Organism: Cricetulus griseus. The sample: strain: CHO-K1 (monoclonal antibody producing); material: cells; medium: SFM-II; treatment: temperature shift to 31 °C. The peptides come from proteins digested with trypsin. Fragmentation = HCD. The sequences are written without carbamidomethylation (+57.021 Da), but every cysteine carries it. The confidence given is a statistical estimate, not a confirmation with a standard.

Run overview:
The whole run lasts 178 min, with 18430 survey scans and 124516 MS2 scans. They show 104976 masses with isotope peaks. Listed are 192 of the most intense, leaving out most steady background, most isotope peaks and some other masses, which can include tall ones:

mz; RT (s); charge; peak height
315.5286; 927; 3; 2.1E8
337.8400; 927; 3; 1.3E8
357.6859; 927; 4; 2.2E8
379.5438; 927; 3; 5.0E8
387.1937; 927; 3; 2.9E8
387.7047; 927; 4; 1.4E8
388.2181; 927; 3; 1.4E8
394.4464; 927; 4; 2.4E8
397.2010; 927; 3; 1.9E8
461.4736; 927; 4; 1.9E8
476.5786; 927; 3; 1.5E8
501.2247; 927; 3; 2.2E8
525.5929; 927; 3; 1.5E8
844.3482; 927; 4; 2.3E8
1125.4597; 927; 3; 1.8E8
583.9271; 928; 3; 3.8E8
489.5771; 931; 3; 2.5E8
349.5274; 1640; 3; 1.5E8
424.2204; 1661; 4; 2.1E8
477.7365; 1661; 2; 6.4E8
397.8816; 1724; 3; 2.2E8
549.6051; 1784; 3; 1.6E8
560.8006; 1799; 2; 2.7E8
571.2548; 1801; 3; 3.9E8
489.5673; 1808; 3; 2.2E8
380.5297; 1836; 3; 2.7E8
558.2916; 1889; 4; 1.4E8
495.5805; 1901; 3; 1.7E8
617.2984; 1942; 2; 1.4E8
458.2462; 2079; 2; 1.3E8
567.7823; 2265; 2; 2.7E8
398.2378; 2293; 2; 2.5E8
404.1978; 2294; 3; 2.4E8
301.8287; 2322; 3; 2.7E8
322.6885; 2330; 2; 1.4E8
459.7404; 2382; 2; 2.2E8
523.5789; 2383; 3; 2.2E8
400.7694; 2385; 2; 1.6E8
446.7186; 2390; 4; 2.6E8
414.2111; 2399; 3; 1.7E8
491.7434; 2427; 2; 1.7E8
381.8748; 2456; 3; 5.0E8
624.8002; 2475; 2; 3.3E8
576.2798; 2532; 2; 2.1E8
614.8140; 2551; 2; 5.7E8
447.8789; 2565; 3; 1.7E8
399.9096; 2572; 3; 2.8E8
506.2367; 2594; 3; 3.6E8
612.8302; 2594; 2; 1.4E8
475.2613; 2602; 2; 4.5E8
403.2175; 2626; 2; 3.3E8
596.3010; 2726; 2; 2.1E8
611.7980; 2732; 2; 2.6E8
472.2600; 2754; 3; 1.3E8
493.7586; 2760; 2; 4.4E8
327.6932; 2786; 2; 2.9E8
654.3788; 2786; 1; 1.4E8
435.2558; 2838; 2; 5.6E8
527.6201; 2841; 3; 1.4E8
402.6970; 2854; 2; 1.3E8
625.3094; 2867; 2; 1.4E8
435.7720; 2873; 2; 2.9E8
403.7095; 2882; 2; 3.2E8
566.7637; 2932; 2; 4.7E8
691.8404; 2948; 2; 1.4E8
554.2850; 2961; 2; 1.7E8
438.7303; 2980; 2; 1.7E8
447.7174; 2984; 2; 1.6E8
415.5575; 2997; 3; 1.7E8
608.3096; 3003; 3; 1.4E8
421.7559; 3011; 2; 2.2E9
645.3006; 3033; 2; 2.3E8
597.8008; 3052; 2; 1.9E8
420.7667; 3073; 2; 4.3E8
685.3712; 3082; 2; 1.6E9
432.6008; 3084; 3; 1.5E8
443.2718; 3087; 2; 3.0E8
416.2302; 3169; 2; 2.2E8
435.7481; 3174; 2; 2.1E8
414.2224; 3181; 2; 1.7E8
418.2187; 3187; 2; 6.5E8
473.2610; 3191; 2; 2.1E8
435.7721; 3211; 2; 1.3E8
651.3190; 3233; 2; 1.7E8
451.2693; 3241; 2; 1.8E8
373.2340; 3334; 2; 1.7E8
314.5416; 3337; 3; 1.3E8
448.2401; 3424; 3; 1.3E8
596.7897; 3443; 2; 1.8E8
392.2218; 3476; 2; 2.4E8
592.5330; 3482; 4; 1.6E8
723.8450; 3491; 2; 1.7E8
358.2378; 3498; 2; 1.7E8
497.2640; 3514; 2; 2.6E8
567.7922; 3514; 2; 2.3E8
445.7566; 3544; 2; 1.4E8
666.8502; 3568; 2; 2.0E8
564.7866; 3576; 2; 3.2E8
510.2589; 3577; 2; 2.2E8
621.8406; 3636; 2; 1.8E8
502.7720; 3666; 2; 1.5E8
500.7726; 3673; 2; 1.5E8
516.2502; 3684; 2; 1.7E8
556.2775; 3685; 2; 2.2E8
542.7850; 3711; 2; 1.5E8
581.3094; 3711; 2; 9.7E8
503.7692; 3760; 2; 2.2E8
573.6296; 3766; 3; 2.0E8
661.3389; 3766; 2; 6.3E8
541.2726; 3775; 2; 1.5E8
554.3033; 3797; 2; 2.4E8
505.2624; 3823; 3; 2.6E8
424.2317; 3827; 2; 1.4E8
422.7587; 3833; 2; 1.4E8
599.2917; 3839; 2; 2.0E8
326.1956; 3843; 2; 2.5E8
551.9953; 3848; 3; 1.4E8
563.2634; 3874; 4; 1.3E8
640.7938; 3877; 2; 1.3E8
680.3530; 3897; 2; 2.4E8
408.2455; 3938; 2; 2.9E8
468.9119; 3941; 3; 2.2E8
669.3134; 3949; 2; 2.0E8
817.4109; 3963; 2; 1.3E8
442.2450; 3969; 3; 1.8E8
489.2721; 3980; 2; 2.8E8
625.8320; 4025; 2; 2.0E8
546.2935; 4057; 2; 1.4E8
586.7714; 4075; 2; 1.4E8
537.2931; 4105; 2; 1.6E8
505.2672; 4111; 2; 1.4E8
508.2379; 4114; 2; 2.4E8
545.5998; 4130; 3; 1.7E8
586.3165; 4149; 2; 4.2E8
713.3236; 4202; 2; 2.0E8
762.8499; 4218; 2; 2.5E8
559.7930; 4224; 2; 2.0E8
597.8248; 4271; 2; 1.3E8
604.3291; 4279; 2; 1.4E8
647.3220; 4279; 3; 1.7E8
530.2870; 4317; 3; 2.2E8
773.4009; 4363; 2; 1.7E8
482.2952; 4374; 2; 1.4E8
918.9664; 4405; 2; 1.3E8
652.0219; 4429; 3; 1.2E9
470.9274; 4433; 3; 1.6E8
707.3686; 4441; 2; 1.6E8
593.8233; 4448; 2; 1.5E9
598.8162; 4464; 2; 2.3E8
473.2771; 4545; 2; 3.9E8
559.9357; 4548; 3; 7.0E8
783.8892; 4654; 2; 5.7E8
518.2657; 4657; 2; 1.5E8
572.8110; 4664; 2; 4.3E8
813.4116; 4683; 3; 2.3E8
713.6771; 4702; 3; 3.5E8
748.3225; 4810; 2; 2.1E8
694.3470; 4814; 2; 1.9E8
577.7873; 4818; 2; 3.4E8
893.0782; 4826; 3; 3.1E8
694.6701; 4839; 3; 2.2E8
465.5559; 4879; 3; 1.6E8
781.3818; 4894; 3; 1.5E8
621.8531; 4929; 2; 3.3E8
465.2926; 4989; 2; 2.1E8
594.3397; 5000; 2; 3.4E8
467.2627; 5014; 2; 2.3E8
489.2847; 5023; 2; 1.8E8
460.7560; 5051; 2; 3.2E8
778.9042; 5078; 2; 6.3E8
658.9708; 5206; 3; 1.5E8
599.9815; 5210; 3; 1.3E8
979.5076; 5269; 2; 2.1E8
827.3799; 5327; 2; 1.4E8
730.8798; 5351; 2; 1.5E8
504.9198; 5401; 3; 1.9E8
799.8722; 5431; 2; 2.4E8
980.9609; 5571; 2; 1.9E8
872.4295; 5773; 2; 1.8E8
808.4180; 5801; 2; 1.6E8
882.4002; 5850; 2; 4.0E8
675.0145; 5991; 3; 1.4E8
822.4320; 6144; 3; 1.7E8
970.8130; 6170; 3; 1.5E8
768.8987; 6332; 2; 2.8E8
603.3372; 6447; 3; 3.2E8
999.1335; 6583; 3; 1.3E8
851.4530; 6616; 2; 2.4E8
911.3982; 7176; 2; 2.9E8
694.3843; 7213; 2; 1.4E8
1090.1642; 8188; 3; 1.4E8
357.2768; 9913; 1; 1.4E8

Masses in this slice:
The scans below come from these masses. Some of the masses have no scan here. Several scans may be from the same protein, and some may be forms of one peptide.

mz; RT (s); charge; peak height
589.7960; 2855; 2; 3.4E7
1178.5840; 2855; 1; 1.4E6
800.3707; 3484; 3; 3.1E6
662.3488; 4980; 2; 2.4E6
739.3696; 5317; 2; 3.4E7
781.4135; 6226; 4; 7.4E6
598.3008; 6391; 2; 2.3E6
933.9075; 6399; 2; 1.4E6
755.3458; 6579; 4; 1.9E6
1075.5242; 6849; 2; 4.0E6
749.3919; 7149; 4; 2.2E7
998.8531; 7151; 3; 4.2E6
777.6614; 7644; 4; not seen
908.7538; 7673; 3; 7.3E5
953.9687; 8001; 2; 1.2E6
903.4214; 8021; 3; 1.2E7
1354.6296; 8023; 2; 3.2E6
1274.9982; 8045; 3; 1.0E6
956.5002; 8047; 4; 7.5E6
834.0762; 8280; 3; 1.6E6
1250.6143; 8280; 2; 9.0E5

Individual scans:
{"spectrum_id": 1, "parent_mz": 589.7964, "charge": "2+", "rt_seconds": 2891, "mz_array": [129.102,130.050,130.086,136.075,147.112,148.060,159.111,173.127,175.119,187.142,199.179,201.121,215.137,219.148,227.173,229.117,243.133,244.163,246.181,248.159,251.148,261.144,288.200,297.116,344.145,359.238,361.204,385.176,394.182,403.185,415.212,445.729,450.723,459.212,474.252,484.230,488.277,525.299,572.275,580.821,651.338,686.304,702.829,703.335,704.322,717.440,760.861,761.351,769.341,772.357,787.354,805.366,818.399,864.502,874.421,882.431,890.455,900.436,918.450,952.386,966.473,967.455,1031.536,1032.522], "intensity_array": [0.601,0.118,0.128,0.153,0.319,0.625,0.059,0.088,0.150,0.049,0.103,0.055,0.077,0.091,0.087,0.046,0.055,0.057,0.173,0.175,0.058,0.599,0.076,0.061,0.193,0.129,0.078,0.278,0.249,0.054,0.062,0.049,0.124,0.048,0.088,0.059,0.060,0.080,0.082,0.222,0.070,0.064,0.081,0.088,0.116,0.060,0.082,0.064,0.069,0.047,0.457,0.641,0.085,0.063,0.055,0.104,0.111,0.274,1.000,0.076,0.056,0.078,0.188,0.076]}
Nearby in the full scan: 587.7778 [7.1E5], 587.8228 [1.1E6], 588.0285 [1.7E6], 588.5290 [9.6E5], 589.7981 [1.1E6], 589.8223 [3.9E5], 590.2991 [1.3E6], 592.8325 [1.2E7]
What each peak is:
y1 +E: 148.060
y2 +L: 261.144
b8: 704.322
b9 +T: 805.366
b9^2: 403.185
b10 +L: 918.450
b11 +L: 1031.536
y1-H2O: 130.050
y2-H2O: 243.133
b8-H2O: 686.304
b8-NH3^2: 344.145
b9-H2O: 787.354
b9-H2O^2: 394.182
b10-H2O: 900.436
b10-H2O^2: 450.723
a10: 890.455
internal-TL-CO: 187.142
internal-LL-CO: 199.179
internal-TL: 215.137
internal-LL: 227.173
Top hit: KDGSASGTTLLE (0.90)

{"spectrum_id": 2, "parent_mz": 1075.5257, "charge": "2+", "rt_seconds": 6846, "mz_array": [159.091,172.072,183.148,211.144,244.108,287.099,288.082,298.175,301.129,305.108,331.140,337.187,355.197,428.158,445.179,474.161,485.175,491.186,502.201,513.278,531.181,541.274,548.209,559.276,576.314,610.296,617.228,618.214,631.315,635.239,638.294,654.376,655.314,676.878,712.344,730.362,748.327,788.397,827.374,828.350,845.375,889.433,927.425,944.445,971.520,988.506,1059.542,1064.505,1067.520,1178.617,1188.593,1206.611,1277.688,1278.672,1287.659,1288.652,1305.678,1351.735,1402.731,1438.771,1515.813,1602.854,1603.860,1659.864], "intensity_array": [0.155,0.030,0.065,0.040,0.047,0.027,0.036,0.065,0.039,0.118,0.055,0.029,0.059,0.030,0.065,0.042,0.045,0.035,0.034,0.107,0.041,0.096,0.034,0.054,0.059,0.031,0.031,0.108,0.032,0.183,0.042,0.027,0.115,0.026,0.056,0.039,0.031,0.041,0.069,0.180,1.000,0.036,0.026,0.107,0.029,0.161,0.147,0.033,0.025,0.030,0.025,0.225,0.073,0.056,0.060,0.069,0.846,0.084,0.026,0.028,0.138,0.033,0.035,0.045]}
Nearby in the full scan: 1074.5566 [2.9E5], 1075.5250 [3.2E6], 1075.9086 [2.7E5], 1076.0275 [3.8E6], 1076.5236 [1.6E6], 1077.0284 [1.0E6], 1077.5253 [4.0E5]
What each peak is:
y3 +NGD: 305.108
y4 +W: 491.186
y5 +G: 548.209
y6 +S: 635.239
y7 +I: 748.327
y8 +P: 845.375
y9 +V: 944.445
b5: 576.314
b7 +PD: 788.397
b8 +T: 889.433
b9 +V: 988.506
b10 +A: 1059.542
b11 +F: 1206.611
b12 +V: 1305.678
b13 +P: 1402.731
b14 +I: 1515.813
b15 +S: 1602.854
b16 +G: 1659.864
y3-H2O: 287.099
y3-NH3: 288.082
y4-NH3: 474.161
y5-NH3: 531.181
y6-H2O: 617.228
y6-NH3: 618.214
y8-NH3: 828.350
y9-NH3: 927.425
b11-H2O: 1188.593
b12-H2O: 1287.659
b12-NH3: 1288.652
a11: 1178.617
a12: 1277.688
internal-NG: 172.072
internal-PI-CO: 183.148
internal-PI: 211.144
internal-GW: 244.108
internal-PIS: 298.175
internal-WN: 301.129
internal-SGW: 331.140
internal-PISG: 355.197
internal-SGWN: 445.179
internal-PISGW: 541.274
internal-PISGWN: 655.314
immonium W: 159.091
b15 M+1: 1603.860
Top hit: KIGYNPDTVAFVPISGWNGD (0.99)

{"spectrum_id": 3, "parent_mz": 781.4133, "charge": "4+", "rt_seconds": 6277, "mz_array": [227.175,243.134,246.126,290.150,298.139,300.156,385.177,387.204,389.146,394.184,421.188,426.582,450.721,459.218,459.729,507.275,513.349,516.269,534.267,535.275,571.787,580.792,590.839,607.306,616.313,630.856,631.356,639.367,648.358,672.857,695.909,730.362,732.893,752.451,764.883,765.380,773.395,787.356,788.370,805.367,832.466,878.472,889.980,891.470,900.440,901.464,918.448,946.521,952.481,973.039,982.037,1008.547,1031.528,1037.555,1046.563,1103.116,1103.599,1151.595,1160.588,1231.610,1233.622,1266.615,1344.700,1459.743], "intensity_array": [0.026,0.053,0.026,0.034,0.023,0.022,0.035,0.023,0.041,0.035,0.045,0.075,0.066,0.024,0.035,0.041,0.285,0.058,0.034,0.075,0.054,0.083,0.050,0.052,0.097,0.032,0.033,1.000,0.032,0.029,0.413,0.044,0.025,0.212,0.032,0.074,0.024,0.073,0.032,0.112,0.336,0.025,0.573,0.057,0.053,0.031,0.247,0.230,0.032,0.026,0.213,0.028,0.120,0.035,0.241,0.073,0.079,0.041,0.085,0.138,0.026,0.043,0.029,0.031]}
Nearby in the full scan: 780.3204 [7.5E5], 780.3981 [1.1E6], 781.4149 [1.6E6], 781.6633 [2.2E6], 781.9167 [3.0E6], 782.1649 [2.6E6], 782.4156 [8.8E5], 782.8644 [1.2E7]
Against scan 1, this peptide measures about 1944.05 Da heavier. Shared peaks include scan 1's b9, b10 and b11.
What each peak is:
y4: 513.349
y10^2: 590.839
y11^2 +P: 639.367
y11^3: 426.582
y12^2 +L: 695.909
y13^2 +I: 752.451
y14^2 +C: 832.466
y15^2 +D: 889.980
y16^2 +L: 946.521
y16^3: 631.356
y17^2 +A: 982.037
y18^2 +E: 1046.563
b5: 459.218
b9: 805.367
b10 +L: 918.448
b10^2: 459.729
b11 +L: 1031.528
b11^2: 516.269
b12 +E: 1160.588
b12^2: 580.792
b13 +A: 1231.610
b13^2: 616.313
b14 +L: 1344.700
b14^2: 672.857
b15^2 +D: 730.362
y11-NH3^2: 630.856
y17-H2O^2: 973.039
y18-H2O^2: 1037.555
b9-H2O: 787.356
b9-H2O^2: 394.184
b10-H2O: 900.440
b10-H2O^2: 450.721
b12-H2O^2: 571.787
b13-H2O^2: 607.306
internal-LL: 227.175
internal-LE: 243.134
internal-ALD: 300.156
internal-CIL: 387.204
internal-LDC: 389.146
Top hit: KDGSASGTTLLEALDCILPPTRPTDKPLR (0.90)

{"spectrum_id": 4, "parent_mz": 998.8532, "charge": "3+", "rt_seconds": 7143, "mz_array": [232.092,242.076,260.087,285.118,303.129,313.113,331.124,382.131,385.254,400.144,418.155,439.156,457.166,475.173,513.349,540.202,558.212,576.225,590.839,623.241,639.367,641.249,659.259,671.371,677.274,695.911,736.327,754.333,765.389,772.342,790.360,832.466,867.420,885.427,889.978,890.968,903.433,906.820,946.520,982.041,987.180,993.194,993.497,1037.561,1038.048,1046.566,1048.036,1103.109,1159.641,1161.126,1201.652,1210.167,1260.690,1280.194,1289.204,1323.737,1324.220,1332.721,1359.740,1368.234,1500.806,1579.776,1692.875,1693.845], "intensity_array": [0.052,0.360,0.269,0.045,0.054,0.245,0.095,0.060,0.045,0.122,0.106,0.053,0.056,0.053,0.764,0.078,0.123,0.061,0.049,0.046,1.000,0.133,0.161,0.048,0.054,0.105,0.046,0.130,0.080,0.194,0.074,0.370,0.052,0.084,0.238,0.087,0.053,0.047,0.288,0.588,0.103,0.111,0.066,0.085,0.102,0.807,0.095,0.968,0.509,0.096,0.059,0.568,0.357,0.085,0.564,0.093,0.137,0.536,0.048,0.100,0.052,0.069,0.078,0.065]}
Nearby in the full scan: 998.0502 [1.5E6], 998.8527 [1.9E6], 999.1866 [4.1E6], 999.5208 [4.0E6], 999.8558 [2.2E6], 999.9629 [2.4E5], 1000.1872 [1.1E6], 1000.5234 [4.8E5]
Against scan 3, the neutral mass is about 128.09 Da lighter. Recurring here: scan 3's y10^2, y11^2, y12^2, y14^2, y15^2, y16^2, y17^2 and y18^2. Moved by the same mass: that scan's b5 to 331.124 (b4 here), b9 to 677.274 (b8 here), b10 to 790.360 (b9 here), b11 to 903.433 (b10 here).
What each peak is:
y3 +PLR: 385.254
y4 +K: 513.349
y10^2: 590.839
y11^2 +P: 639.367
y12^2 +L: 695.911
y14^2 +CI: 832.466
y15^2 +D: 889.978
y16^2 +L: 946.520
y17^2 +A: 982.041
y18^2 +E: 1046.566
y19^2 +L: 1103.109
y20^2 +L: 1159.641
y21^2 +T: 1210.167
y22^2 +T: 1260.690
y23^2 +G: 1289.204
y24^2 +S: 1332.721
y25^2 +A: 1368.234
b3 +DGS: 260.087
b4 +A: 331.124
b5 +S: 418.155
b6 +G: 475.173
b7 +T: 576.225
b8 +T: 677.274
b9 +L: 790.360
b10 +L: 903.433
y18-H2O^2: 1037.561
y18-NH3^2: 1038.048
y21-NH3^2: 1201.652
y23-H2O^2: 1280.194
b3-H2O: 242.076
b4-H2O: 313.113
b5-H2O: 400.144
b6-H2O: 457.166
b7-H2O: 558.212
b8-H2O: 659.259
b9-H2O: 772.342
b10-H2O: 885.427
a3: 232.092
a4: 303.129
Top hit: DGSASGTTLLEALDCILPPTRPTDKPLR (0.99)

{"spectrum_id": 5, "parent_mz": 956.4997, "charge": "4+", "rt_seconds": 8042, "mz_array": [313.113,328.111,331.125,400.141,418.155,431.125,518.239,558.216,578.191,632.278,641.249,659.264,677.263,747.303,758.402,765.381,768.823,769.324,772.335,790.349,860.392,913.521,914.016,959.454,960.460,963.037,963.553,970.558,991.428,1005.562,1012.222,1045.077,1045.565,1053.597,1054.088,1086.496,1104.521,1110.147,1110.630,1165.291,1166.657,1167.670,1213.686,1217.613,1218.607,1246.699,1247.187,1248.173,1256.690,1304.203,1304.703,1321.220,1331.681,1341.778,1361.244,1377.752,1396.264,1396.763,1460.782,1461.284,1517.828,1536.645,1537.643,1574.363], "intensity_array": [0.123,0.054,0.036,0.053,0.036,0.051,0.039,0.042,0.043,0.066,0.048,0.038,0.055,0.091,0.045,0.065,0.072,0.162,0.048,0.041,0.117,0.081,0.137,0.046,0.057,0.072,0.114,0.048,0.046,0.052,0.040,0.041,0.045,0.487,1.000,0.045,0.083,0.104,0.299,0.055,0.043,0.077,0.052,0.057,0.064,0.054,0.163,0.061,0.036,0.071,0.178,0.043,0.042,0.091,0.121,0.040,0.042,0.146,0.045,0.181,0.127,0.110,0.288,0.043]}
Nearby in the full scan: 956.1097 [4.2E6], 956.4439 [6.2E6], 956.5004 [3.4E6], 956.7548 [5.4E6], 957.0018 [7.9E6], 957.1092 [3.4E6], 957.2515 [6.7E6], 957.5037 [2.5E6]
Relative to scan 4, the neutral mass is about 828.43 Da heavier. The peaks in common include that scan's b4, b5, b8 and b9. Moved by the same mass, divided by the ion's charge: that scan's y3 to 1213.686 (y10 here), y4 to 1341.778 (y11 here), y11^2 to 1053.597 (y18^2 here), y12^2 to 1110.147 (y19^2 here), y14^2 to 1246.699 (y21^2 here).
What each peak is:
y10: 1213.686
y11 +K: 1341.778
y18^2: 1053.597
y19^2 +L: 1110.147
y20^2 +I: 1166.657
y21^2 +C: 1246.699
y22^2 +D: 1304.203
y24^2 +AL: 1396.264
y25^2 +E: 1460.782
b4: 331.125
b5 +S: 418.155
b8 +GTT: 677.263
b9 +L: 790.349
y18-NH3^2: 1045.077
b4-H2O: 313.113
b5-H2O: 400.141
b7-H2O: 558.216
b8-H2O: 659.264
b9-H2O: 772.335
y22^2 M+1: 1304.703
Top hit: DGSASGTTLLEALDCILPPTRPTDKPLRLPLQDVY (0.90)

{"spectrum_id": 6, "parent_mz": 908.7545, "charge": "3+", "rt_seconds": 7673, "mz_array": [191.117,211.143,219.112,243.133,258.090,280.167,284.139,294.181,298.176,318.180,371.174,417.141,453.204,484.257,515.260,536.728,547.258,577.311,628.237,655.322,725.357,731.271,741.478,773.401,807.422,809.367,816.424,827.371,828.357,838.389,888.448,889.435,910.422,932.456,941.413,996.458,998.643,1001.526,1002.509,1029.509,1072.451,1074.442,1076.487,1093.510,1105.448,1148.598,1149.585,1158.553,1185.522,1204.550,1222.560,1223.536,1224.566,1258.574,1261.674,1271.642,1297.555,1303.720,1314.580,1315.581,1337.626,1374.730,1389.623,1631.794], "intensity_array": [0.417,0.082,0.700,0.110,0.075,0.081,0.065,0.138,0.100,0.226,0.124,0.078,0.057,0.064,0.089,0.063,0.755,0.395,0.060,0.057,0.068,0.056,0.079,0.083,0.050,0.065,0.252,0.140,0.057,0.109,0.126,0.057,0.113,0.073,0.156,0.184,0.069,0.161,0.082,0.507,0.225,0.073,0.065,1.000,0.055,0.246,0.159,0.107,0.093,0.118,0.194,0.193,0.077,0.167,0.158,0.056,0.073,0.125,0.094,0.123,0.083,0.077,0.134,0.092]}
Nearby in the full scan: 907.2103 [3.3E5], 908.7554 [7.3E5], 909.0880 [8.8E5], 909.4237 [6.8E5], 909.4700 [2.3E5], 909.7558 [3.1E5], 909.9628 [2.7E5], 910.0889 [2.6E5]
What each peak is:
y2 +FK: 294.181
y4 +PW: 577.311
y6 +NM(ox): 838.389
y8 +SA: 996.458
y9 +P: 1093.510
y9^2: 547.258
y10 +E: 1222.560
b2 +AF: 219.112
b3 +V: 318.180
b10: 1029.509
b12 +DN: 1258.574
b13 +M: 1389.623
y8-CH4SO: 932.456
y9-NH3: 1076.487
y9-CH4SO^2: 515.260
y10-CH4SO: 1158.553
y10-H2O: 1204.550
y11-CH4SO: 1271.642
a2: 191.117
internal-PI: 211.143
internal-LE: 243.133
internal-PIS-H2O: 280.167
internal-PW: 284.139
internal-PIS: 298.176
internal-PISGWN: 655.322
Top hit: AFVPISGWNGDNMLEPSANM(ox)PWFK (0.90)

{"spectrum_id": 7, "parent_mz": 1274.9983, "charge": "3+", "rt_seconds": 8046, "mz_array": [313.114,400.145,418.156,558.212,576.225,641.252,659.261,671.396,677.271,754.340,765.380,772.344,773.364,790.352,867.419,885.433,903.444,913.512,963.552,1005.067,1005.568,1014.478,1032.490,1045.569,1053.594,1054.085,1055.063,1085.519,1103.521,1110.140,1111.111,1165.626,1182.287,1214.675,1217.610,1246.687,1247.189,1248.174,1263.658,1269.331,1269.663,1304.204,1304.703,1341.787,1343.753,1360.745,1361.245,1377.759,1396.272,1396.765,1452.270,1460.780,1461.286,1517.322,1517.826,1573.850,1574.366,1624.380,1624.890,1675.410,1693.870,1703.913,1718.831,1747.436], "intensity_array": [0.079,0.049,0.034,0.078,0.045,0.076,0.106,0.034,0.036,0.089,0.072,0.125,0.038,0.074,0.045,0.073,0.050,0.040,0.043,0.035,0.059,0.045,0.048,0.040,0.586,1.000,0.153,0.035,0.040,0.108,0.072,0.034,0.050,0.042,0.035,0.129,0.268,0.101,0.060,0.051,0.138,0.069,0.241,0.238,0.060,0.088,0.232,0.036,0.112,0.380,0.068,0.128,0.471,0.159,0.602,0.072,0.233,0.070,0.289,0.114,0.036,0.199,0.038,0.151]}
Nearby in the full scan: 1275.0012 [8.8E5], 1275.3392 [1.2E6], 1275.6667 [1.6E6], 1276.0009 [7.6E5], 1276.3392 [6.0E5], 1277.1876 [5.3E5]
The same neutral mass as scan 5, at another charge and at about the same time. The peaks in common include scan 5's b9, y11, y18^2, y19^2, y21^2, y22^2, y24^2 and y25^2.
What each peak is:
y11: 1341.787
y11^2: 671.396
y17^2: 1005.067
y18^2 +P: 1053.594
y19^2 +L: 1110.140
y21^2 +CI: 1246.687
y22^2 +D: 1304.204
y23^2 +L: 1360.745
y24^2 +A: 1396.272
y25^2 +E: 1460.780
y26^2 +L: 1517.322
y27^2 +L: 1573.850
y28^2 +T: 1624.380
b5: 418.156
b7 +GT: 576.225
b8 +T: 677.271
b9 +L: 790.352
b10 +L: 903.444
b11 +E: 1032.490
b12 +A: 1103.521
y25-NH3^2: 1452.270
b4-H2O: 313.114
b5-H2O: 400.145
b7-H2O: 558.212
b8-H2O: 659.261
b9-H2O: 772.344
b10-H2O: 885.433
b11-H2O: 1014.478
b12-H2O: 1085.519
prec-NH3^3: 1269.331
y17^2 M+1: 1005.568
y21^2 M+1: 1247.189
prec-NH3^3 M+1: 1269.663
y23^2 M+1: 1361.245
Top hit: DGSASGTTLLEALDCILPPTRPTDKPLRLPLQDVY (0.90)

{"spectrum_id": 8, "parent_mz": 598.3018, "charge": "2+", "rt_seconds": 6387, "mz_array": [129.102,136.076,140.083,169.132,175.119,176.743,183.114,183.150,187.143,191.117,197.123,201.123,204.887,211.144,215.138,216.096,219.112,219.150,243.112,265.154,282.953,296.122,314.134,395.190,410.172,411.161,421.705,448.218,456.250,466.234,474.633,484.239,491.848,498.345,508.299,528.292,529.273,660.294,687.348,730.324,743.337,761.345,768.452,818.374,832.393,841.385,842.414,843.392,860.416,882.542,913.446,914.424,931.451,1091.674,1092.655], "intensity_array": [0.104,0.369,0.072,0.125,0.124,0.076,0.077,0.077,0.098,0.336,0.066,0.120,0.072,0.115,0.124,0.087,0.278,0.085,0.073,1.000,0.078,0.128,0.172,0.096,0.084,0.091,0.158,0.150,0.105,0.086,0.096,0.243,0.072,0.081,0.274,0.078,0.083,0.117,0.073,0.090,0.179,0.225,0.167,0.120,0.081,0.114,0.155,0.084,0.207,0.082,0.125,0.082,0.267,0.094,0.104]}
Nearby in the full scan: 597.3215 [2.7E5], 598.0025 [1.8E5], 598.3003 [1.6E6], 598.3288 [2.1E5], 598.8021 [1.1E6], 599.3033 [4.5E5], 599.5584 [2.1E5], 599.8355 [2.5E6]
What each peak is:
y2 +FV: 265.154
b4: 448.218
b6 +PD: 660.294
b7 +T: 761.345
b8 +V: 860.416
b9 +A: 931.451
b7-H2O: 743.337
b8-NH3: 843.392
b9-H2O: 913.446
b9-NH3: 914.424
internal-PDT-H2O: 296.122
internal-PDT: 314.134
internal-PDTVA: 484.239
immonium Y: 136.076
Top hit: IGYNPDTVAFV (0.99)

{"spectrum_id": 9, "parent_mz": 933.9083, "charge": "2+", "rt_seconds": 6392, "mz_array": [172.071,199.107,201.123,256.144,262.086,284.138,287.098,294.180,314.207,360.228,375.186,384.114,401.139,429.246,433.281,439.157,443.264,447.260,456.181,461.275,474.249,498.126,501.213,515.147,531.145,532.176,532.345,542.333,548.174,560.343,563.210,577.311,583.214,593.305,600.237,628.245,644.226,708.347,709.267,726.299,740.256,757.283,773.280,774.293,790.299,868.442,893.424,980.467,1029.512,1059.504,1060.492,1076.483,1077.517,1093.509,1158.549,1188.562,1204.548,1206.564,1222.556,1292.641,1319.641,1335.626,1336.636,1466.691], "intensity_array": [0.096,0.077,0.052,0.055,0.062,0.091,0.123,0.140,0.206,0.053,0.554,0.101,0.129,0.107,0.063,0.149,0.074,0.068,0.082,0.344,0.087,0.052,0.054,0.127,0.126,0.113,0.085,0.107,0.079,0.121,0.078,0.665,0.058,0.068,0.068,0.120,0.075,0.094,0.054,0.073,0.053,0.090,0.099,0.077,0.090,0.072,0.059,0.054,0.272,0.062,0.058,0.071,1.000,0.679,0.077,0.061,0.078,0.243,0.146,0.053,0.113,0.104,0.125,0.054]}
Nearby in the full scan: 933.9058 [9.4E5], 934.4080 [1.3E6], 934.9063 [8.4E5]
Relative to scan 6, this peptide measures about 857.44 Da lighter. Recurring here: that scan's y2 and y4. Moved by the same mass: scan 6's b10 to 172.071 (b2 here), b12 to 401.139 (b4 here).
What each peak is:
y2 +FK: 294.180
y4 +PW: 577.311
y5 +M: 708.347
y7 +AN: 893.424
y8 +S: 980.467
y9 +P: 1077.517
y10 +E: 1206.564
y11 +L: 1319.641
b2 +NG: 172.071
b3 +D: 287.098
b4 +N: 401.139
b5 +M(ox): 548.174
b7 +LE: 790.299
y9-H2O: 1059.504
y9-NH3: 1060.492
b4-NH3: 384.114
b5-NH3: 531.145
b6-NH3: 644.226
b7-CH4SO: 726.299
b7-NH3: 773.280
internal-PW-CO: 256.144
internal-NM(ox): 262.086
internal-PW: 284.138
internal-PSANM: 501.213
Top hit: NGDNM(ox)LEPSANMPWFK (0.99)

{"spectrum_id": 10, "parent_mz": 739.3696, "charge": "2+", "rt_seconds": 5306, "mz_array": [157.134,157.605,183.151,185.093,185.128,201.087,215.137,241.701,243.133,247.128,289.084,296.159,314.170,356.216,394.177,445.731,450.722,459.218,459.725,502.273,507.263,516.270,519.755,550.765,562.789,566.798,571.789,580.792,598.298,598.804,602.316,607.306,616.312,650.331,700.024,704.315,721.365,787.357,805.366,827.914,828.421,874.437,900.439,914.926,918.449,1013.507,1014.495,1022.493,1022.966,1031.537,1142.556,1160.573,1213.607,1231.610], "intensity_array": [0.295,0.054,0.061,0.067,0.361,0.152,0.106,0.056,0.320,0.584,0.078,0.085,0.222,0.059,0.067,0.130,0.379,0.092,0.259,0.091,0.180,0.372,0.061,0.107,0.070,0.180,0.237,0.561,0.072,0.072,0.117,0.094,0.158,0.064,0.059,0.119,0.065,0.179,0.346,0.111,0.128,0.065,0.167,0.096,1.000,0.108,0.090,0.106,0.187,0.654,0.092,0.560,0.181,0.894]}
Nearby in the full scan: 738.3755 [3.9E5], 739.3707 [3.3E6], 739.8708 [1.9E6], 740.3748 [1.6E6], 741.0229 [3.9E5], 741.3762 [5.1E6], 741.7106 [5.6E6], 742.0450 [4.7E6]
Compared with scan 1, the neutral mass is about 299.15 Da heavier. Recurring here: scan 1's b8, b9, b10 and b11.
What each peak is:
y2 +LD: 247.128
b5: 459.218
b8 +SGT: 704.315
b9 +T: 805.366
b10 +L: 918.449
b10^2: 459.725
b11 +L: 1031.537
b11^2: 516.270
b12 +E: 1160.573
b12^2: 580.792
b13 +A: 1231.610
b13^2: 616.312
b9-H2O: 787.357
b9-H2O^2: 394.177
b10-H2O: 900.439
b10-H2O^2: 450.722
b11-H2O^2: 507.263
b12-H2O: 1142.556
b12-H2O^2: 571.789
b13-H2O: 1213.607
b13-H2O^2: 607.306
internal-AL-CO: 157.134
internal-AL: 185.128
internal-EA: 201.087
internal-TL: 215.137
internal-LE: 243.133
internal-LEA-H2O: 296.159
internal-LEA: 314.170
internal-LLE: 356.216
Top hit: KDGSASGTTLLEALD (0.99)

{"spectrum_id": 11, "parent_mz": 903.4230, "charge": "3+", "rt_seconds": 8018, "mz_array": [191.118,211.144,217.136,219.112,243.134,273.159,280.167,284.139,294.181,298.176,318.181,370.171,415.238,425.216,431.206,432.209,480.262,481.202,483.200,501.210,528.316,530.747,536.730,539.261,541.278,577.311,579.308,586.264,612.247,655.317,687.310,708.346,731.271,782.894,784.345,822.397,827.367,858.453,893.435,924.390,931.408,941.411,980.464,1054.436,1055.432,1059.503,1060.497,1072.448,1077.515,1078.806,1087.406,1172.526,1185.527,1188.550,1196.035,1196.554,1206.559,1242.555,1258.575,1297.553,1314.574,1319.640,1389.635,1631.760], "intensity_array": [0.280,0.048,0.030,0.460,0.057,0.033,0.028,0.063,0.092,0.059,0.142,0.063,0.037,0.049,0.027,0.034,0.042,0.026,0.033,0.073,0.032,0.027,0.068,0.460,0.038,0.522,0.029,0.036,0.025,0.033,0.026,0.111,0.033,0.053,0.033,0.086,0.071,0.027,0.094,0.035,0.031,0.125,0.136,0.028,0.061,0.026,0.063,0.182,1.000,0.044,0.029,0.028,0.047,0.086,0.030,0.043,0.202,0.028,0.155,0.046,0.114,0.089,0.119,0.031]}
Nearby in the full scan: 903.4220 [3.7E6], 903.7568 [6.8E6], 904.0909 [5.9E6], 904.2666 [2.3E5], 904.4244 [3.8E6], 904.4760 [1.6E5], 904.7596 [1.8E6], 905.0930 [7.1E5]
Compared with scan 6, the neutral mass is about 15.99 Da lighter. Shared peaks include scan 6's b2, b3, b12, b13, y2 and y4. Shifted by that mass, divided by the ion's charge: that scan's y6 to 822.397, y8 to 980.464, y9 to 1077.515, y9^2 to 539.261, y10 to 1206.559.
What each peak is:
y2 +FK: 294.181
y3 +W: 480.262
y4 +P: 577.311
y5 +M: 708.346
y6 +N: 822.397
y7 +A: 893.435
y8 +S: 980.464
y9 +P: 1077.515
y9^2: 539.261
y10 +E: 1206.559
y11 +L: 1319.640
y21^2: 1196.035
b2 +AF: 219.112
b3 +V: 318.181
b4 +P: 415.238
b5 +I: 528.316
b8 +SGW: 858.453
b12: 1258.575
b13 +M: 1389.635
b15 +LE: 1631.760
y9-H2O: 1059.503
y9-NH3: 1060.497
y9-NH3^2: 530.747
y10-H2O: 1188.550
a2: 191.118
internal-PI: 211.144
internal-LE: 243.134
internal-PIS-H2O: 280.167
internal-PW: 284.139
internal-PIS: 298.176
internal-PSAN: 370.171
internal-PWF: 431.206
internal-PSANM: 501.210
internal-PISGW: 541.278
internal-PISGWN: 655.317
Top hit: AFVPISGWNGDNMLEPSANMPWFK (0.99)

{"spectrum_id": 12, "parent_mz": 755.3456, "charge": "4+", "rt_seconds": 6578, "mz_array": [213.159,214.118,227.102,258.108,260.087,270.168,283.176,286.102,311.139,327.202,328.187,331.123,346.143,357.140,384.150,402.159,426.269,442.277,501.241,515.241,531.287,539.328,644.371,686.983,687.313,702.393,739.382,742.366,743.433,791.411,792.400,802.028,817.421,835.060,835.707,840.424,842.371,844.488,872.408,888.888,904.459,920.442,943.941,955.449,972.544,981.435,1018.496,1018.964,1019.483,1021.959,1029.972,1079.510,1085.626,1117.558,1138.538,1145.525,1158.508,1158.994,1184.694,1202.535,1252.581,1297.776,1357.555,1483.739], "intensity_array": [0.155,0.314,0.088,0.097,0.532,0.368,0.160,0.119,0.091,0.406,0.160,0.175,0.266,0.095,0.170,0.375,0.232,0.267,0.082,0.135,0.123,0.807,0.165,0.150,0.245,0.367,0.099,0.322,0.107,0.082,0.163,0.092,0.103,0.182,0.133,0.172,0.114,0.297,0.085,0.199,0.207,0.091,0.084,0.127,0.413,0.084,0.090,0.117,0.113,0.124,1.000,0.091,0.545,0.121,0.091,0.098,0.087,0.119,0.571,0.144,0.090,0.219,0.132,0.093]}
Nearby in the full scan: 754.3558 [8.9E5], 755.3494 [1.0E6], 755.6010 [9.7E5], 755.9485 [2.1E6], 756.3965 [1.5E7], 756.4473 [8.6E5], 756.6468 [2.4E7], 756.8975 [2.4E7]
What each peak is:
y4: 442.277
y5 +P: 539.328
y5^2: 270.168
y6 +Y: 702.393
y7 +D: 817.421
y8 +S: 904.459
y10 +SF: 1138.538
y18^2: 1021.959
b3 +SGD: 260.087
b4 +A: 331.123
b5 +A: 402.159
b6 +I: 515.241
b5-H2O: 384.150
b9-H2O: 842.371
b10-H2O: 955.449
internal-DAA: 258.108
internal-GKP: 283.176
internal-IVD: 328.187
internal-VDM: 346.143
Top hit: SGDAAIVDMLSGKPM(ox)CVESFSDYPPLGR isolated at M+3 (0.85)

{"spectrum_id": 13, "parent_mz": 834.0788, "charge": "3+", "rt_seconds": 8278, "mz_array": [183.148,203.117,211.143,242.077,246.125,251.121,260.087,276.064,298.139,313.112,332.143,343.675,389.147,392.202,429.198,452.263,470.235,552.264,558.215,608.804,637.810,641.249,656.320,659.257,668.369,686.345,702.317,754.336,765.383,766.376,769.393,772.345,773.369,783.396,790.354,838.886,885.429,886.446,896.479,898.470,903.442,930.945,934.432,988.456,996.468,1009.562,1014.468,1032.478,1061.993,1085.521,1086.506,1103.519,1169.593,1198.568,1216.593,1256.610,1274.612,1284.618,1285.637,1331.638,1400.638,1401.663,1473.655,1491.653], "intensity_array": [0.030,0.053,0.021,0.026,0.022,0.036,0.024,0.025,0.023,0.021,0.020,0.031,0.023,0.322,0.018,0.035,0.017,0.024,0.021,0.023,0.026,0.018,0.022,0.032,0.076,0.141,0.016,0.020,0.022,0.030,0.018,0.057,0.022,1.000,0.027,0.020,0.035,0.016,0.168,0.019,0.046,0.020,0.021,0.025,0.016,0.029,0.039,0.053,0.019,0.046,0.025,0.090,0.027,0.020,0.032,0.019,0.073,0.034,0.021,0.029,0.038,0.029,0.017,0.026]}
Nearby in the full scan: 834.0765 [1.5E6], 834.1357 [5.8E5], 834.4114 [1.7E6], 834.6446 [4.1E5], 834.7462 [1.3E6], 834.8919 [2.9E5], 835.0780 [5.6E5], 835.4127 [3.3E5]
Relative to scan 4, the neutral mass is about 494.32 Da lighter. Shared peaks include that scan's b3, b9 and b10. Shifted by that mass, divided by the ion's charge: that scan's y10^2 to 343.675 (y6^2 here), y11^2 to 392.202 (y7^2 here).
What each peak is:
y3 +PTD: 332.143
y6 +PTR: 686.345
y6^2: 343.675
y7 +P: 783.396
y7^2: 392.202
y8 +L: 896.479
y9 +I: 1009.562
y10 +C: 1169.593
y11 +D: 1284.618
b3 +DGS: 260.087
b9: 790.354
b10 +L: 903.442
b11 +E: 1032.478
b12 +A: 1103.519
b13 +L: 1216.593
b14 +D: 1331.638
b15 +C: 1491.653
y4-H2O: 470.235
y7-H2O: 765.383
y7-NH3: 766.376
b3-H2O: 242.077
b4-H2O: 313.112
b7-H2O: 558.215
b8-H2O: 659.257
b9-H2O: 772.345
b10-H2O: 885.429
b11-H2O: 1014.468
b15-H2O: 1473.655
internal-LP-CO: 183.148
internal-LP: 211.143
internal-DC: 276.064
internal-LDC: 389.147
internal-EALD: 429.198
internal-PPTR: 452.263
Top hit: DGSASGTTLLEALDCILPPTRPTD (0.99)

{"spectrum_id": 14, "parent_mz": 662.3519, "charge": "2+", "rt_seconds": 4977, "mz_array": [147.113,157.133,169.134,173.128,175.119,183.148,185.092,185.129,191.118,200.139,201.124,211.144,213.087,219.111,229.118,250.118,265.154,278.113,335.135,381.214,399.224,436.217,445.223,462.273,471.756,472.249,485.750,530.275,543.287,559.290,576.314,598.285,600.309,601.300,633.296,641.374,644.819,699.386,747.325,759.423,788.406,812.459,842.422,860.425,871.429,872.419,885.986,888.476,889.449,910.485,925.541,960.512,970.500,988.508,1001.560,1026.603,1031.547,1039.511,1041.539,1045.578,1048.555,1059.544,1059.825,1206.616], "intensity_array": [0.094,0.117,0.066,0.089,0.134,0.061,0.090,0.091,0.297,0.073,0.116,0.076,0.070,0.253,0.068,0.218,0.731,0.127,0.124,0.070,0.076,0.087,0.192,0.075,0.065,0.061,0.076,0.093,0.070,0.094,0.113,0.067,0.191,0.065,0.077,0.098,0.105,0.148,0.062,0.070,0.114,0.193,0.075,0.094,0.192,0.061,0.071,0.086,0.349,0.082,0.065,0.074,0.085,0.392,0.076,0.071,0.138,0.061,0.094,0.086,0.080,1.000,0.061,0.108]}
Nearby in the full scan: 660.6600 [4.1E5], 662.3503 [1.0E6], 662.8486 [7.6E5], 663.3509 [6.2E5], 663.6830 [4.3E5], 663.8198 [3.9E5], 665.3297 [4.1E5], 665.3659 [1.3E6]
Against scan 8, the neutral mass is about 128.10 Da heavier. Shared peaks include scan 8's y2. Shifted by that mass: scan 8's b4 to 576.314 (b5 here), b6 to 788.406 (b7 here), b7 to 889.449 (b8 here), b8 to 988.508 (b9 here), b9 to 1059.544 (b10 here).
What each peak is:
y2 +FV: 265.154
b4: 462.273
b5 +N: 576.314
b7 +PD: 788.406
b8 +T: 889.449
b8^2: 445.223
b9 +V: 988.508
b10 +A: 1059.544
b10^2: 530.275
b11 +F: 1206.616
b5-NH3: 559.290
b8-H2O: 871.429
b8-NH3: 872.419
b8-H2O^2: 436.217
b9-H2O: 970.500
b9-H2O^2: 485.750
b10-H2O: 1041.539
a9: 960.512
a10: 1031.547
internal-TV-CO: 173.128
internal-PD-CO: 185.092
internal-AF-CO: 191.118
internal-TV: 201.124
internal-PD: 213.087
internal-AF: 219.111
internal-YN-CO: 250.118
internal-YN: 278.113
internal-GYN: 335.135
Top hit: KIGYNPDTVAFV (0.99)

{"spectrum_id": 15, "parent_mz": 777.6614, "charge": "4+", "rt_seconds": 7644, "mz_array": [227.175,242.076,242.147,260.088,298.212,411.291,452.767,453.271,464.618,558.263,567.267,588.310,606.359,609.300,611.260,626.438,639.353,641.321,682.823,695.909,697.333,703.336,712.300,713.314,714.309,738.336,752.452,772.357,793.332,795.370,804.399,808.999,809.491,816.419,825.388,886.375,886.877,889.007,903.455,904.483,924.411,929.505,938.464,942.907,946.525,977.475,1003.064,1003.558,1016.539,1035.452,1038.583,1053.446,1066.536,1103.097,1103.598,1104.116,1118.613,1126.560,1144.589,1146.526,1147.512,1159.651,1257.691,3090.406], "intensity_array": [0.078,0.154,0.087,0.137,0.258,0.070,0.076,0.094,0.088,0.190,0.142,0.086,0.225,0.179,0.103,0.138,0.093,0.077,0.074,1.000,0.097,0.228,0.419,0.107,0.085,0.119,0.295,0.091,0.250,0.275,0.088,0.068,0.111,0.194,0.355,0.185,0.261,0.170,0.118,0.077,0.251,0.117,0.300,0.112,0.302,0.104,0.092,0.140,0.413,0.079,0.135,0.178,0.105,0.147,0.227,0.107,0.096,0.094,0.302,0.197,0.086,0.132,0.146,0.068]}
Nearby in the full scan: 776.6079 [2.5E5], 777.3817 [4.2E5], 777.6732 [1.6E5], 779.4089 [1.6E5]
Compared with scan 4, this peptide measures about 113.08 Da heavier. Shared peaks include scan 4's b3. Shifted by that mass, divided by the ion's charge: scan 4's b9 to 903.455 (b10 here), y4 to 626.438 (y5 here), y11^2 to 695.909 (y12^2 here), y12^2 to 752.452 (y13^2 here), y14^2 to 889.007 (y15^2 here).
What each peak is:
y5: 626.438
y12^2: 695.909
y13^2 +L: 752.452
y14^2 +I: 808.999
y15^2 +C: 889.007
y16^2 +D: 946.525
y17^2 +L: 1003.064
y18^2 +A: 1038.583
y19^2 +E: 1103.097
y20^2 +L: 1159.651
b3 +DGS: 260.088
b10: 903.455
y22-H2O^2: 1257.691
b3-H2O: 242.076
b9-H2O: 772.357
y17^2 M+1: 1003.558
y19^2 M+1: 1103.598
Top hit: DGSASGTTLLEALDCILPPTRPTDKPLRL (0.90)

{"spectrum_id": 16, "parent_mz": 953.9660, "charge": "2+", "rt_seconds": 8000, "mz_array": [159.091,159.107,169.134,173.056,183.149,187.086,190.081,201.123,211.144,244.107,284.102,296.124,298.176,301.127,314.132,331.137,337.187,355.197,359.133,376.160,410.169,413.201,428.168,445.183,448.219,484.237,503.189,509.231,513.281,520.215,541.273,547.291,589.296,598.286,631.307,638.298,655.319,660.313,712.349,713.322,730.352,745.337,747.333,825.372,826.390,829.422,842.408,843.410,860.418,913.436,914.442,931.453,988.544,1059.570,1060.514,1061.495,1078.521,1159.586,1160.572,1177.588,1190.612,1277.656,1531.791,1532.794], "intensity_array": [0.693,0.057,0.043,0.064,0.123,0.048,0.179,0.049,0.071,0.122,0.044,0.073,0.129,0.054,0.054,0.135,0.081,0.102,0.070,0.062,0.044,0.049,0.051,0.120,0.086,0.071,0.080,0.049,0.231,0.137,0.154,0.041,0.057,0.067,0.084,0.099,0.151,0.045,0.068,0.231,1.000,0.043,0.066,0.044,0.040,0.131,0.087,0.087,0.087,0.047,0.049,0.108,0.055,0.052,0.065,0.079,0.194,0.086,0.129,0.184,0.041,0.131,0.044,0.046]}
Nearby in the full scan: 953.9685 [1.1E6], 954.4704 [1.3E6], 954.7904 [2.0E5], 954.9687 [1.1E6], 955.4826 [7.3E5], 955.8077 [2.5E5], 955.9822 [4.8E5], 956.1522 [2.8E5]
Against scan 8, this peptide measures about 711.33 Da heavier. Shared peaks include scan 8's b4, b8 and b9.
What each peak is:
y2 +NG: 190.081
y3 +W: 376.160
y5 +SG: 520.215
y7 +PI: 730.352
y8 +V: 829.422
b4: 448.219
b8: 860.418
b9 +A: 931.453
b10 +F: 1078.521
b11 +V: 1177.588
b15: 1531.791
y2-NH3: 173.056
y3-NH3: 359.133
y5-NH3: 503.189
y7-NH3: 713.322
b8-H2O: 842.408
b9-H2O: 913.436
b10-H2O: 1060.514
b10-NH3: 1061.495
b11-H2O: 1159.586
b11-NH3: 1160.572
internal-PI-CO: 183.149
internal-TV: 201.123
internal-PI: 211.144
internal-GW: 244.107
internal-PDT-H2O: 296.124
internal-PIS: 298.176
internal-WN: 301.127
internal-PDT: 314.132
internal-PISG: 355.197
internal-PDTV: 413.201
internal-SGWN: 445.183
internal-PDTVA: 484.237
internal-PDTVAF: 631.307
internal-PISGWN: 655.319
immonium W: 159.091
b8-H2O M+1: 843.410
b9-H2O M+1: 914.442
b15 M+1: 1532.794
Top hit: IGYNPDTVAFVPISGWNG (0.90)

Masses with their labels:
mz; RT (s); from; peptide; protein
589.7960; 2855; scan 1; KDGSASGTTLLE; EEF1A1
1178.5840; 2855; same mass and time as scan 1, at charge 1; KDGSASGTTLLE; EEF1A1
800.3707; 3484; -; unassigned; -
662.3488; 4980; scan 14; KIGYNPDTVAFV; EEF1A1
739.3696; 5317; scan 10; KDGSASGTTLLEALD; EEF1A1
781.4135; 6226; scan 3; KDGSASGTTLLEALDCILPPTRPTDKPLR; EEF1A1
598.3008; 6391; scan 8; IGYNPDTVAFV; EEF1A1
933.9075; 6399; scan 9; NGDNM(ox)LEPSANMPWFK; EEF1A1
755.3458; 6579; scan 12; SGDAAIVDMLSGKPM(ox)CVESFSDYPPLGR isolated at M+3; a variant or close relative of EEF1A1
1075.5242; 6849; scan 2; KIGYNPDTVAFVPISGWNGD; EEF1A1
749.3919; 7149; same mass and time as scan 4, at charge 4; DGSASGTTLLEALDCILPPTRPTDKPLR; EEF1A1
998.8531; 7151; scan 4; DGSASGTTLLEALDCILPPTRPTDKPLR; EEF1A1
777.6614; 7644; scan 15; DGSASGTTLLEALDCILPPTRPTDKPLRL; EEF1A1
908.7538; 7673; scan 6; AFVPISGWNGDNMLEPSANM(ox)PWFK; EEF1A1
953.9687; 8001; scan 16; IGYNPDTVAFVPISGWNG; EEF1A1
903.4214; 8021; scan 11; AFVPISGWNGDNMLEPSANMPWFK; EEF1A1
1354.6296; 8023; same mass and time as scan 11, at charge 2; AFVPISGWNGDNMLEPSANMPWFK; EEF1A1
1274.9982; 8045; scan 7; DGSASGTTLLEALDCILPPTRPTDKPLRLPLQDVY; EEF1A1
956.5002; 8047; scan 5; DGSASGTTLLEALDCILPPTRPTDKPLRLPLQDVY; EEF1A1
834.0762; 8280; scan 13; DGSASGTTLLEALDCILPPTRPTD; EEF1A1
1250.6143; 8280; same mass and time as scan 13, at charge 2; DGSASGTTLLEALDCILPPTRPTD; EEF1A1

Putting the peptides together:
- Scans 1, 2, 3, 4, 5, 6, 7, 8, 9, 10, 11, 12, 13, 14, 15 and 16: 14 peptides of Elongation factor 1-alpha 1 (EEF1A1, P62629) or of its close relatives.